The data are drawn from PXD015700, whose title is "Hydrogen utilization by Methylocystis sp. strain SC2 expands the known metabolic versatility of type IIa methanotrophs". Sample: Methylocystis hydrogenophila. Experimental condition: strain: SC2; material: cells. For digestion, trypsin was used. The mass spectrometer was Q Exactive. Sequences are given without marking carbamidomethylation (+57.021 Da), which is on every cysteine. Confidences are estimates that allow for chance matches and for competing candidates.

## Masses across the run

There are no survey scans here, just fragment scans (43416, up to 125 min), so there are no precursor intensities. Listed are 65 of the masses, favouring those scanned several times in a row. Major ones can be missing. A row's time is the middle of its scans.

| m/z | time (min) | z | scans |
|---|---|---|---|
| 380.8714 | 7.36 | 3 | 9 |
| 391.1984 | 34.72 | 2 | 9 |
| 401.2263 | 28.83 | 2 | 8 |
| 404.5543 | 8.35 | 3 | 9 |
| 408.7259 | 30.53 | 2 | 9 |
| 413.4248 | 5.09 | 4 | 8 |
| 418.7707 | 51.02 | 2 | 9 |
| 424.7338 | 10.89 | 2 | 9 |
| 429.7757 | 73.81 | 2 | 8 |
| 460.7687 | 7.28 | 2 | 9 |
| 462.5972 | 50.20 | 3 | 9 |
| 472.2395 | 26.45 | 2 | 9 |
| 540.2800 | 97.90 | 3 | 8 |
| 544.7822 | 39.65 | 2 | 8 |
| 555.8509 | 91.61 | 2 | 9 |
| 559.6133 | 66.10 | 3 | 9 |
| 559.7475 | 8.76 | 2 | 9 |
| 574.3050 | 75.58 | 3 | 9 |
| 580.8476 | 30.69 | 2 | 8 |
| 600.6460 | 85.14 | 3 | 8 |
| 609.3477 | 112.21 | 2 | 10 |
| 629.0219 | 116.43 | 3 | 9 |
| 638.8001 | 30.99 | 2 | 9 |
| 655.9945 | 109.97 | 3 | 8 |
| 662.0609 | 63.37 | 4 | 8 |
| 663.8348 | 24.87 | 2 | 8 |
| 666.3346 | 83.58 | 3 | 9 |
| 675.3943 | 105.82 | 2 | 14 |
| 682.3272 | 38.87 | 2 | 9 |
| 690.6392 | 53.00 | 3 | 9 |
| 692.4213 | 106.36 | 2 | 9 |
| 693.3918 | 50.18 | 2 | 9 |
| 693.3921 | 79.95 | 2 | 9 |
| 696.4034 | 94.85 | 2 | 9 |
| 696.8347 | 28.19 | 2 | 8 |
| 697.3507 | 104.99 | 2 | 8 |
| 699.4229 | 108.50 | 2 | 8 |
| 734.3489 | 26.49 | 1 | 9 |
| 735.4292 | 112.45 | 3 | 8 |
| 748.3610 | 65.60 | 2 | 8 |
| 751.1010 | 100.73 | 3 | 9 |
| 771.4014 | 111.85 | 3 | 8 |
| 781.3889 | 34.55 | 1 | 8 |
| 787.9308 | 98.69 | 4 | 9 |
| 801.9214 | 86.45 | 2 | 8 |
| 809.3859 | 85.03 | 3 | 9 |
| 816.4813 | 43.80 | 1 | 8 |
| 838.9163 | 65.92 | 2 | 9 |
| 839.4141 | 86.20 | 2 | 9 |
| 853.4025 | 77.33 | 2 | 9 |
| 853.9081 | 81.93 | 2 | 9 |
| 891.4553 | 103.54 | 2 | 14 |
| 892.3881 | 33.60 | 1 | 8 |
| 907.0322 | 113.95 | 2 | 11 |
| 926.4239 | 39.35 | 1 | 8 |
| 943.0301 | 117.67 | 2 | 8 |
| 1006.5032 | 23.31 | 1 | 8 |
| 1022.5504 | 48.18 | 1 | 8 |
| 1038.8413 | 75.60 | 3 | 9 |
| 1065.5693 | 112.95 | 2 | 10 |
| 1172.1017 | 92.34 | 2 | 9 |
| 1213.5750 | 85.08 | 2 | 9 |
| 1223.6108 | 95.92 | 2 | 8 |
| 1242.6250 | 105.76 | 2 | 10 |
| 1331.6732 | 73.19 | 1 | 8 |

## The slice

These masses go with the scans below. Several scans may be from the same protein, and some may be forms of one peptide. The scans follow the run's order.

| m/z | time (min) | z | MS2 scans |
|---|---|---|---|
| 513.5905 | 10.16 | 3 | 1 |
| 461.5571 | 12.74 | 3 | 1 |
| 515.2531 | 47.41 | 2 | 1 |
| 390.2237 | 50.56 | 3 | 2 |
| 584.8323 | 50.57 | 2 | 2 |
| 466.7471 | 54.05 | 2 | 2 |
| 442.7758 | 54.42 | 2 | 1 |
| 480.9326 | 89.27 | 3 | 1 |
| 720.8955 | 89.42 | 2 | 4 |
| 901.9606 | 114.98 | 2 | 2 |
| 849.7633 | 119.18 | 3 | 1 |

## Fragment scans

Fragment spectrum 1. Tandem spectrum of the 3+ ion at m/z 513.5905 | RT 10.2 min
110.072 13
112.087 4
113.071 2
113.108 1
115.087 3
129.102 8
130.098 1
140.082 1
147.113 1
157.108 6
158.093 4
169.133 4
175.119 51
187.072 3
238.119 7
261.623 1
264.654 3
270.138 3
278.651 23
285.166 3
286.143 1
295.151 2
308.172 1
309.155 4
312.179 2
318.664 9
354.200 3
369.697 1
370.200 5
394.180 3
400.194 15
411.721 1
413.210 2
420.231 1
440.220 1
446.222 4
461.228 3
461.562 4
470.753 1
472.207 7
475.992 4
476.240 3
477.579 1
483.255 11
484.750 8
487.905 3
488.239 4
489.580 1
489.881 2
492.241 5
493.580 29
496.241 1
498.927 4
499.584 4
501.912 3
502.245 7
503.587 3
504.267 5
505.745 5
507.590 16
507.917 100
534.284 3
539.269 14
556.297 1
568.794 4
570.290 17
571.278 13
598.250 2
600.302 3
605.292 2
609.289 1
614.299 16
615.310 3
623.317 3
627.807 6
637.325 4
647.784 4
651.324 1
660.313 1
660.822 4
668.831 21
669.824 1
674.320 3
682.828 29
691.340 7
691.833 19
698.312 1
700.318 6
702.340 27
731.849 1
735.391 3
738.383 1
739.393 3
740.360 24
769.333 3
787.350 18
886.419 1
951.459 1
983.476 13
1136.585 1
Proposed peptides:
  RQN(deam)RPVSEVCHR: 98%
Source protein: Phosphoglucosamine mutase (glmM, A0A3G8M6A3, Methylocystis rosea)
Ions assigned: y1 (175.12); y2 (312.18); y3 (472.21); y4 (571.28); y4^2 (286.14); y5 (700.32); y6 (787.35); y6^2 (394.18); y7 (886.42); y8 (983.48); y8^2 (492.24); y9^2 (570.29); y10^2 (627.81); y11^2 (691.83); b2 (285.17); b3 (400.19); b4 (556.30); b4^2 (278.65); b7^2 (420.23); b8^2 (484.75); b9^2 (534.28); b10^2 (614.30); b11^2 (682.83); y1-18 (157.11); y1-17 (158.09); y2-17 (295.15); y6-18 (769.33); b4-17 (539.27); b4-17^2 (270.14); b5-17^2 (318.66); b6-17 (735.39); b8-17 (951.46); b8-17^2 (476.24); b10-18^2 (605.29); b11-17^2 (674.32); p-18^3 (507.59); p-17^3 (507.92); Imm-H (110.07); Imm-R-17 (112.09)

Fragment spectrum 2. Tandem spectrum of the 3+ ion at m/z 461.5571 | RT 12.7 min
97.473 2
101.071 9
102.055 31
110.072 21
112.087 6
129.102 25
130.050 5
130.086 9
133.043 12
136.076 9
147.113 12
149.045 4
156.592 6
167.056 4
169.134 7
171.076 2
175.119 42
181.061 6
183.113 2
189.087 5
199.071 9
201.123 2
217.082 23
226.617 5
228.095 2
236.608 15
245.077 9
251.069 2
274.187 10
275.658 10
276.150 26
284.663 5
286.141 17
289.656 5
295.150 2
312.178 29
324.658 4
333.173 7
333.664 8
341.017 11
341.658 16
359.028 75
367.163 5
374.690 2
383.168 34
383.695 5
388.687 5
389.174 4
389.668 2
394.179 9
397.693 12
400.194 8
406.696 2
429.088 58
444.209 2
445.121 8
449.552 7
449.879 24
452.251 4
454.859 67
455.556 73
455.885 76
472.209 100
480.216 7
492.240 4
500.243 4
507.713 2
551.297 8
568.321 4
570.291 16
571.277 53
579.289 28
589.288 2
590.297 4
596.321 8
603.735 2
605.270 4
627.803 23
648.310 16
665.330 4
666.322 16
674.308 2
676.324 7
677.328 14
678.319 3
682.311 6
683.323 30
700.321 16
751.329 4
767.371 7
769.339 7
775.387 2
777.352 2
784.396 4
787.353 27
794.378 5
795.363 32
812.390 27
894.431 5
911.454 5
Relative to scan 1, this peptide measures about 156.10 Da lighter. The peaks in common include scan 1's y4, y4^2, y5, y6, y6^2, y8^2, y9^2 and y10^2. Moved by the same mass, divided by the ion's charge: that scan's b4 to 400.19 (b3 here), b8^2 to 406.70 (b7^2 here).
Proposed peptides:
  QN(deam)RPVSEVCHR: 99%
Source protein: Phosphoglucosamine mutase (glmM, A0A3G8M6A3, Methylocystis rosea)
Ions assigned: y1 (175.12); y2 (312.18); y2^2 (156.59); y3 (472.21); y3^2 (236.61); y4 (571.28); y4^2 (286.14); y5 (700.32); y6 (787.35); y6^2 (394.18); y8^2 (492.24); y9^2 (570.29); y10^2 (627.80); b3 (400.19); b5 (596.32); b7 (812.39); b7^2 (406.70); b8 (911.45); y2-17 (295.15); y3-17^2 (228.10); y5-18 (682.31); y5-18^2 (341.66); y6-18 (769.34); b3-17 (383.17); b4-17 (480.22); b5-17 (579.29); b5-18^2 (289.66); b6-17 (666.32); b6-18^2 (333.17); b6-17^2 (333.66); b7-18 (794.38); b7-17 (795.36); b7-18^2 (397.69); b8-17 (894.43); a1 (101.07); a5 (568.32); a7 (784.40); p-18^3 (455.56); p-17^3 (455.89); int SE-28 (189.09); int SE-18 (199.07); int SE (217.08); Imm-E (102.06); Imm-H (110.07); Imm-R-17 (112.09); Imm-C(cam) (133.04)

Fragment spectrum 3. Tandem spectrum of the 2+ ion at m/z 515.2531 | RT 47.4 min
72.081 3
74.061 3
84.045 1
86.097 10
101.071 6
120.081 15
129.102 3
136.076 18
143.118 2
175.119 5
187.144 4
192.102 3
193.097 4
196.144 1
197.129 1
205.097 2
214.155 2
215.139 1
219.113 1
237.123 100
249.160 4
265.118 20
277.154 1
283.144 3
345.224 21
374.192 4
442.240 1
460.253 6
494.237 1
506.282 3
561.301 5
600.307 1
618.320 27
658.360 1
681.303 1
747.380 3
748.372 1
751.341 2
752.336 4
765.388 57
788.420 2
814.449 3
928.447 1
Proposed peptides:
  TYFGTDGIR: 99%
Source protein: Phosphoglucosamine mutase (glmM, A0A3G8M6A3, Methylocystis rosea)
Ions assigned: y1 (175.12); y3 (345.22); y4 (460.25); y5 (561.30); y6 (618.32); y7 (765.39); y8 (928.45); b2 (265.12); y4-18 (442.24); y6-18 (600.31); y7-18 (747.38); y7-18^2 (374.19); a1 (74.06); a2 (237.12); int FG (205.10); Imm-L/I (86.10); Imm-F (120.08); Imm-Y (136.08)

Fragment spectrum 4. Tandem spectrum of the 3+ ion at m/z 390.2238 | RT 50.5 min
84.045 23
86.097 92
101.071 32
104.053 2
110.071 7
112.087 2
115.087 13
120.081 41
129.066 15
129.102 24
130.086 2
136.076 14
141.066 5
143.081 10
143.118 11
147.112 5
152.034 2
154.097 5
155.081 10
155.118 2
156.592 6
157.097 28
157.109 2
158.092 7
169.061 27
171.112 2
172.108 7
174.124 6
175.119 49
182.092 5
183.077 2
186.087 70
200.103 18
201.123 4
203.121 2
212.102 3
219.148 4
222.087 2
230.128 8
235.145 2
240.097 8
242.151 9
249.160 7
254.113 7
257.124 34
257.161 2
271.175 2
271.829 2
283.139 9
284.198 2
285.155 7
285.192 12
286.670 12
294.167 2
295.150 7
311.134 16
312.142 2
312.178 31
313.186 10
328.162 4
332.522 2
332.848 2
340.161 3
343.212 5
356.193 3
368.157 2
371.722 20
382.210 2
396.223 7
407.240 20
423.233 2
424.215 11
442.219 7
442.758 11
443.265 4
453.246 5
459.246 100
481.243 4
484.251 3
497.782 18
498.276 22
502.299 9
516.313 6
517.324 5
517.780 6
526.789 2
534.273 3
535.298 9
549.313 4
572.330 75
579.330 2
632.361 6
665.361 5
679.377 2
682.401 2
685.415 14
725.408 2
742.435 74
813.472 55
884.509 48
Proposed peptides:
  VGQAAGLIFHR: 99%
Source protein: Phosphoglucosamine mutase (glmM, A0A3G8M6A3, Methylocystis rosea)
Ions assigned: y1 (175.12); y2 (312.18); y2^2 (156.59); y3 (459.25); y3^2 (230.13); y4 (572.33); y4^2 (286.67); y5 (685.42); y5^2 (343.21); y6 (742.44); y6^2 (371.72); y7 (813.47); y7^2 (407.24); y8 (884.51); y8^2 (442.76); y10^2 (535.30); b2 (157.10); b3 (285.16); b4 (356.19); b6 (484.25); b10^2 (497.78); y1-18 (157.11); y1-17 (158.09); y2-18 (294.17); y2-17 (295.15); y3-17 (442.22); y6-17 (725.41); y9-17^2 (498.28); y10-17^2 (526.79); b7-18 (579.33); a2 (129.10); a3 (257.16); int AA-28 (115.09); int AG (129.07); int AA (143.08); int GL-28 (143.12); int GL (171.11); int QA-28 (172.11); int GQ (186.09); int QA (200.10); int AGL (242.15); int GQA (257.12); int GLI (284.20); int AAGL (313.19); int GQAA (328.16); Imm-Q-17 (84.05); Imm-L/I (86.10); Imm-Q (101.07); Imm-H (110.07); Imm-R-17 (112.09); Imm-F (120.08)

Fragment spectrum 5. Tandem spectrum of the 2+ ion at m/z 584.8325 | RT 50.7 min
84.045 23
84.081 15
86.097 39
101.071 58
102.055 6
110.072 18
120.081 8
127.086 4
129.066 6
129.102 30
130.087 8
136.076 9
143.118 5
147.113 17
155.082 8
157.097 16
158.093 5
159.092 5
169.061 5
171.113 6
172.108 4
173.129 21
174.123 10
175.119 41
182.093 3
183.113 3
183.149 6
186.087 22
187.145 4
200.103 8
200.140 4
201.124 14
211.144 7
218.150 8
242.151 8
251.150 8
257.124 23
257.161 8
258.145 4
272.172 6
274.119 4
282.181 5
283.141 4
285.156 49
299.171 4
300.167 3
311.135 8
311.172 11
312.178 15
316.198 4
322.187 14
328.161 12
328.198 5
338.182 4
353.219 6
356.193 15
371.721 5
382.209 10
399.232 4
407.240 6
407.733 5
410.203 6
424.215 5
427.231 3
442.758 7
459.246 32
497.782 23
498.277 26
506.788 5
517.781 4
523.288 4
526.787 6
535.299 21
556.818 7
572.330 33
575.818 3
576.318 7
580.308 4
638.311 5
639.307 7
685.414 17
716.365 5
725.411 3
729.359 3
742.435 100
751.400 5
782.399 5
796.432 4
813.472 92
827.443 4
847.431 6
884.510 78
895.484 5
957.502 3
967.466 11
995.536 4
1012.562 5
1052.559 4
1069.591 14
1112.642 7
The same neutral mass as scan 4, in a different charge state and at about the same time. Shared peaks include scan 4's y5, y6, y6^2, y7, y7^2, y8, y8^2 and y10^2.
Proposed peptides:
  VGQAAGLIFHR: 99%
Source protein: Phosphoglucosamine mutase (glmM, A0A3G8M6A3, Methylocystis rosea)
Ions assigned: y1 (175.12); y2 (312.18); y3 (459.25); y4 (572.33); y5 (685.41); y6 (742.44); y6^2 (371.72); y7 (813.47); y7^2 (407.24); y8 (884.51); y8^2 (442.76); y9 (1012.56); y9^2 (506.79); y10 (1069.59); y10^2 (535.30); b2 (157.10); b3 (285.16); b4 (356.19); b5 (427.23); b10^2 (497.78); y1-17 (158.09); y6-17 (725.41); y9-17 (995.54); y9-17^2 (498.28); y10-17 (1052.56); y10-17^2 (526.79); b4-18 (338.18); b5-17 (410.20); b7-17 (580.31); a2 (129.10); a3 (257.16); a4 (328.20); a5 (399.23); p-17^2 (576.32); int AG (129.07); int GL-28 (143.12); int GL (171.11); int QA-28 (172.11); int GQ (186.09); int QA (200.10); int AGL (242.15); int GQA (257.12); int GQAA (328.16); Imm-Q-17 (84.05); Imm-L/I (86.10); Imm-Q (101.07); Imm-H (110.07); Imm-F (120.08)

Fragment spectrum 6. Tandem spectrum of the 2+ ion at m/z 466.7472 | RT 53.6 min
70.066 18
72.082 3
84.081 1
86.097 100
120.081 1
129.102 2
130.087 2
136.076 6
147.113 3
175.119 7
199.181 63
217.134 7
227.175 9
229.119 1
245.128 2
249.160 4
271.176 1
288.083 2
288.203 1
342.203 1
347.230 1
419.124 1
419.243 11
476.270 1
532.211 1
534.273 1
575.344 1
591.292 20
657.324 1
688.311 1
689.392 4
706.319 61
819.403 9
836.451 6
Proposed peptides:
  LIDGDMLR: 99%
Source protein: Phosphoglucosamine mutase (glmM, A0A3G8M6A3, Methylocystis rosea)
Ions assigned: y1 (175.12); y2 (288.20); y3 (419.24); y4 (534.27); y5 (591.29); y6 (706.32); y7 (819.40); b2 (227.18); b3 (342.20); y2-17 (271.18); y6-18 (688.31); a2 (199.18); int ID (229.12); int DGD (288.08); int DGDM (419.12); Imm-L/I (86.10)

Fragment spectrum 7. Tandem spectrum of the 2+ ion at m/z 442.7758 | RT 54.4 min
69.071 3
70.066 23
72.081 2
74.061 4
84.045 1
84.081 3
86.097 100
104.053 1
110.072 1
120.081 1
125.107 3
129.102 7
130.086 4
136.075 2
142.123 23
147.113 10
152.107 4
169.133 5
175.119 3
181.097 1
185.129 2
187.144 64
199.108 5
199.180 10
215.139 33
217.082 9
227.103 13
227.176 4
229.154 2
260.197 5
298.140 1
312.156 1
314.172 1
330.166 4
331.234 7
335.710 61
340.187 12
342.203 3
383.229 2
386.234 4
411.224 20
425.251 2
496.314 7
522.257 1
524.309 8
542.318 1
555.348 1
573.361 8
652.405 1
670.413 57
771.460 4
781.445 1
Proposed peptides:
  ITPELALK: 99%
Source protein: Phosphoglucosamine mutase (glmM, A0A3G8M6A3, Methylocystis rosea)
Ions assigned: y1 (147.11); y2 (260.20); y3 (331.23); y5 (573.36); y6 (670.41); y6^2 (335.71); y7 (771.46); y7^2 (386.23); b2 (215.14); y1-18 (129.10); y1-17 (130.09); y5-18 (555.35); y6-18 (652.41); a2 (187.14); int TP-18 (181.10); int LA (185.13); int TP (199.11); int PE (227.10); int ELA (314.17); int PEL (340.19); int PELA (411.22); int PELAL (524.31); Imm-P (70.07); Imm-T (74.06); Imm-E-18 (84.05); Imm-K-17 (84.08); Imm-L/I (86.10)

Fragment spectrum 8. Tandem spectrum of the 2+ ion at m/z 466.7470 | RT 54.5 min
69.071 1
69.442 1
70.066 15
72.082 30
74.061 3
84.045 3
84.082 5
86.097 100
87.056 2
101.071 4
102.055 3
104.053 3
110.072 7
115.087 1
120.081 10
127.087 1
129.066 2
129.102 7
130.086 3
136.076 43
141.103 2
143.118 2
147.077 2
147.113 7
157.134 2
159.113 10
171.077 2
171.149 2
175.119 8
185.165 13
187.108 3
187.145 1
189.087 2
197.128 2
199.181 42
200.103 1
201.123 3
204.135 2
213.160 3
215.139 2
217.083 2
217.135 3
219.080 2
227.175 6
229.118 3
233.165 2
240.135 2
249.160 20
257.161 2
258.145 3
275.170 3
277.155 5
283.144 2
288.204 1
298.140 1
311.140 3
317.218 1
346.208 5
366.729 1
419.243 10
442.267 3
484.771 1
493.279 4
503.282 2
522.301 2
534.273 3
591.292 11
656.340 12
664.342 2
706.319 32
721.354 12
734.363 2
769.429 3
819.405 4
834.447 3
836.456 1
The same precursor as scan 6. Recurring here: scan 6's b2, y1, y2, y3, y4, y5, y6 and y7.
Proposed peptides:
  LIDGDMLR: 98%
Source protein: Phosphoglucosamine mutase (glmM, A0A3G8M6A3, Methylocystis rosea)
Ions assigned: y1 (175.12); y2 (288.20); y3 (419.24); y4 (534.27); y5 (591.29); y6 (706.32); y7 (819.41); b2 (227.18); a2 (199.18); int ID-28 (201.12); int ID (229.12); Imm-L/I (86.10); Imm-M (104.05)
Further peaks fit a co-eluting peptide: YLYFAQK, charge 2, m/z 466.75; its peaks: y1 (147.11); y2 (275.17); b2 (277.16); y3 (346.21); y4 (493.28); y5 (656.34); y6 (769.43)

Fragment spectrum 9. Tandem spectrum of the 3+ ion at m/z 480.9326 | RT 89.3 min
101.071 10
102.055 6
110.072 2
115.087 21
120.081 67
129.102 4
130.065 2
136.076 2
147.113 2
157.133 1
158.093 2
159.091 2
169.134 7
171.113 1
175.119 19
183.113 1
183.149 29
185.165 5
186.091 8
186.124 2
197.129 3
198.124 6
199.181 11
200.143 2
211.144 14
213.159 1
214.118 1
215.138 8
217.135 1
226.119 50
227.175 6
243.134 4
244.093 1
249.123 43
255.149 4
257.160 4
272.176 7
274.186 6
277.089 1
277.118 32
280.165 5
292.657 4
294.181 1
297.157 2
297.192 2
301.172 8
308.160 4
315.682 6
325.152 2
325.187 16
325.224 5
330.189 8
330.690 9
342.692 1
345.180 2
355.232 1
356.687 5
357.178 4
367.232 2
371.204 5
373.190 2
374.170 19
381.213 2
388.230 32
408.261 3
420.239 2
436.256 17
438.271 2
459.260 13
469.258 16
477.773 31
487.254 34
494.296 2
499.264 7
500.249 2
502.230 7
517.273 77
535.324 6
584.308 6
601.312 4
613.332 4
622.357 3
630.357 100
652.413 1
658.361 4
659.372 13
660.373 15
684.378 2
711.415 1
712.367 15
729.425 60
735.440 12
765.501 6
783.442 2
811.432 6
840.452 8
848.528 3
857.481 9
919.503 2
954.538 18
Proposed peptides:
  FEPLPQVLENVR: 99%
Source protein: Phosphoglucosamine mutase (glmM, A0A3G8M6A3, Methylocystis rosea)
Ions assigned: y1 (175.12); y2 (274.19); y3 (388.23); y4 (517.27); y5 (630.36); y5^2 (315.68); y6 (729.43); y7 (857.48); y8 (954.54); y8^2 (477.77); b2 (277.12); b3 (374.17); b4 (487.25); b5 (584.31); b6 (712.37); b7 (811.43); y1-17 (158.09); y2-17 (257.16); y3-17 (371.20); y4-18 (499.26); y4-17 (500.25); y5-17 (613.33); y6-18 (711.42); y7-17 (840.45); y7-18^2 (420.24); y8-17^2 (469.26); a2 (249.12); a4 (459.26); a7 (783.44); int PL-28 (183.15); int VL-28 (185.17); int NV-28 (186.12); int PQ-28 (198.12); int PL (211.14); int VL (213.16); int NV (214.12); int LE-28 (215.14); int PQ (226.12); int LE (243.13); int EN (244.09); int PQV (325.19); int LEN (357.18); int PLPQ (436.26); int LPQV (438.27); int PLPQV (535.32); Imm-Q (101.07); Imm-E (102.06); Imm-F (120.08)
Further peaks fit a co-eluting peptide: LLLQIFSK, charge 2, m/z 481.31; its peaks: y1 (147.11); b2 (227.18); y3 (381.21); y4 (494.30); y5 (622.36); y6 (735.44); y7 (848.53)

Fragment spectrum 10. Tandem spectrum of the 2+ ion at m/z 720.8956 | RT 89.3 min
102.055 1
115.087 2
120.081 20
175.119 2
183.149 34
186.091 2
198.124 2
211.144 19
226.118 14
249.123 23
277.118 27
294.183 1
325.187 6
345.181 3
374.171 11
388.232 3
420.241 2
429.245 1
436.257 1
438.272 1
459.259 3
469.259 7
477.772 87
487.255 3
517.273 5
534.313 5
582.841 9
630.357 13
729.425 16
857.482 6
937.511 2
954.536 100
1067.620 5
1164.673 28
The same neutral mass as scan 9, at another charge and at about the same time. The peaks in common include that scan's y1, y3, y4, y5, y6, y7, y8 and y8^2.
Proposed peptides:
  FEPLPQVLENVR: 99%
Source protein: Phosphoglucosamine mutase (glmM, A0A3G8M6A3, Methylocystis rosea)
Ions assigned: y1 (175.12); y3 (388.23); y4 (517.27); y5 (630.36); y6 (729.43); y7 (857.48); y7^2 (429.25); y8 (954.54); y8^2 (477.77); y9 (1067.62); y9^2 (534.31); y10 (1164.67); y10^2 (582.84); b2 (277.12); b3 (374.17); b4 (487.26); y7-18^2 (420.24); y8-17 (937.51); y8-17^2 (469.26); a2 (249.12); a4 (459.26); int PL-28 (183.15); int PQ-28 (198.12); int PL (211.14); int PQ (226.12); int PQV (325.19); int PLPQ (436.26); int LPQV (438.27); Imm-E (102.06); Imm-F (120.08)

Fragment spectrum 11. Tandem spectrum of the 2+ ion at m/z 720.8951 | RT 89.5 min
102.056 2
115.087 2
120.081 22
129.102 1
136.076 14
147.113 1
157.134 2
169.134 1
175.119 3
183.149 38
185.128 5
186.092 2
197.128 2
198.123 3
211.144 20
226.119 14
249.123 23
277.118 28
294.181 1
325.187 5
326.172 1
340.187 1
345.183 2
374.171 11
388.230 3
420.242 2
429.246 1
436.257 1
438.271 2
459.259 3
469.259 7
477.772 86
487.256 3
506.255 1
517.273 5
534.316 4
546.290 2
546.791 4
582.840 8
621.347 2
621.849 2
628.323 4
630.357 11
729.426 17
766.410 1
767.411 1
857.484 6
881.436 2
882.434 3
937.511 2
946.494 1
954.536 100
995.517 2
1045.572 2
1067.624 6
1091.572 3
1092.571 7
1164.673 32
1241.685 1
The same neutral mass as scan 9, at another charge and at about the same time. The peaks in common include scan 9's y1, y3, y4, y5, y6, y7, y8 and y8^2.
Proposed peptides:
  FEPLPQVLENVR: 99%
Source protein: Phosphoglucosamine mutase (glmM, A0A3G8M6A3, Methylocystis rosea)
Ions assigned: y1 (175.12); y3 (388.23); y4 (517.27); y5 (630.36); y6 (729.43); y7 (857.48); y7^2 (429.25); y8 (954.54); y8^2 (477.77); y9 (1067.62); y9^2 (534.32); y10 (1164.67); y10^2 (582.84); b2 (277.12); b3 (374.17); b4 (487.26); y7-18^2 (420.24); y8-17 (937.51); y8-17^2 (469.26); a2 (249.12); a4 (459.26); int PL-28 (183.15); int PQ-28 (198.12); int PL (211.14); int PQ (226.12); int PQV (325.19); int EPL (340.19); int PLPQ (436.26); int LPQV (438.27); Imm-E (102.06); Imm-F (120.08)

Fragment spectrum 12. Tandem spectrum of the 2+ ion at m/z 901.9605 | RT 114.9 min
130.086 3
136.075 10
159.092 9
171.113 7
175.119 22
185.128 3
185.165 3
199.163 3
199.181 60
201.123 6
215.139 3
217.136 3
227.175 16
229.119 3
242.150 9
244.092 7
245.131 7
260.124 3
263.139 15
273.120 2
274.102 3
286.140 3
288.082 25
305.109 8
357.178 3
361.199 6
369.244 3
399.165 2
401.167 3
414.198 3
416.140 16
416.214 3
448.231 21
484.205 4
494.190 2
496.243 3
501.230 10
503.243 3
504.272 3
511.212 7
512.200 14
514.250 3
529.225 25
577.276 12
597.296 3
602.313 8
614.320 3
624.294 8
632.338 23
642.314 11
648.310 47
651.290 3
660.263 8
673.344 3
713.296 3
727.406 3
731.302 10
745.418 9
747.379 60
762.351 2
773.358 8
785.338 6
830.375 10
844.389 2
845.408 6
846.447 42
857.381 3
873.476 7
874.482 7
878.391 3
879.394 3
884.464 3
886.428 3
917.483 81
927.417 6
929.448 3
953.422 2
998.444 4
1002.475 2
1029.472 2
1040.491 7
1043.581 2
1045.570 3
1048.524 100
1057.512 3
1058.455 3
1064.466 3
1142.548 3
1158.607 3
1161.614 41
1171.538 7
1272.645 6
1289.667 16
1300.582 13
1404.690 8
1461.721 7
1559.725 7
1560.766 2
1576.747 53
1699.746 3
Proposed peptides:
  LIDGDQLMAVVAESWR: 99%
Source protein: Phosphoglucosamine mutase (glmM, A0A3G8M6A3, Methylocystis rosea)
Ions assigned: y1 (175.12); y2 (361.20); y3 (448.23); y4 (577.28); y5 (648.31); y6 (747.38); y7 (846.45); y8 (917.48); y9 (1048.52); y10 (1161.61); y11 (1289.67); y12 (1404.69); y13 (1461.72); y14 (1576.75); b2 (227.18); b5 (514.25); b6 (642.31); b8 (886.43); y11-17 (1272.65); y14-17 (1559.73); b5-18 (496.24); b6-18 (624.29); a2 (199.18); int AV (171.11); int ID-28 (201.12); int LM-28 (217.14); int ID (229.12); int QL (242.15); int DQ (244.09); int LM (245.13); int IDG (286.14); int DGD (288.08); int DQL (357.18); int IDGD (401.17); int GDQL (414.20); int DGDQ (416.14); Imm-W (159.09)

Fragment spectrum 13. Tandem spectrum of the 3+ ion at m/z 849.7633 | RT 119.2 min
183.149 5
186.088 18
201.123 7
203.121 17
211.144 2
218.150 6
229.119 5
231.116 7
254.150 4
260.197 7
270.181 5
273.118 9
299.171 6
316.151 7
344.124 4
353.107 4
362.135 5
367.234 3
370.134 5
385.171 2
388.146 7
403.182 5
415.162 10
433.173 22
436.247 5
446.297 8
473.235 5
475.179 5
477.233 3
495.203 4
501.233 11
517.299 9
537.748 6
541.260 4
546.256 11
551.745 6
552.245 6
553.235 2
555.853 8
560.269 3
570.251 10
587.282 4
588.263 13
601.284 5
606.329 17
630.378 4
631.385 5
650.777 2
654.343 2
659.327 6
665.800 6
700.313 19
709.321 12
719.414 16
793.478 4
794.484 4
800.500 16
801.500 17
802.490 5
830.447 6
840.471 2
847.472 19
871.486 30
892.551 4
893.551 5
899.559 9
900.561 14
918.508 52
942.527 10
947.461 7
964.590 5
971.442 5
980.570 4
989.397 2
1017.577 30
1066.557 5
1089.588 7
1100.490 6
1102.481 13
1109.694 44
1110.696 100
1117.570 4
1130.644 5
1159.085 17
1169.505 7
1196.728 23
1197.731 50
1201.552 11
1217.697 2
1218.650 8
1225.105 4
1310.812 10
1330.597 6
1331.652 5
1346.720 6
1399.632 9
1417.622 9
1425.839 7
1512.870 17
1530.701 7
Proposed peptides: no reliable match

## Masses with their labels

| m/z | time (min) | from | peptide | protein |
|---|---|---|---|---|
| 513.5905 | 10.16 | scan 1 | RQN(deam)RPVSEVCHR | glmM |
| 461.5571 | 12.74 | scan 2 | QN(deam)RPVSEVCHR | glmM |
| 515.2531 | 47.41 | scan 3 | TYFGTDGIR | glmM |
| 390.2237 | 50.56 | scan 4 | VGQAAGLIFHR | glmM |
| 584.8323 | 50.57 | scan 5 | VGQAAGLIFHR | glmM |
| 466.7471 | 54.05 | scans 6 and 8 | LIDGDMLR | glmM |
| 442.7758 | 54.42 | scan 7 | ITPELALK | glmM |
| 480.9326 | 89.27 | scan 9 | FEPLPQVLENVR | glmM |
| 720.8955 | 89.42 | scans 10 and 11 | FEPLPQVLENVR | glmM |
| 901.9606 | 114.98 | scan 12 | LIDGDQLMAVVAESWR | glmM |
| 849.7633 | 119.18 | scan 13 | no label | - |

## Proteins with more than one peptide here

- Scans 1, 2, 3, 4, 5, 6, 7, 8, 9, 10, 11 and 12: 8 peptides of Phosphoglucosamine mutase (glmM, A0A3G8M6A3, Methylocystis rosea). These scans cover residues 4-12, 19-37, 131-138, 257-272 and 356-379 of its 448 residues.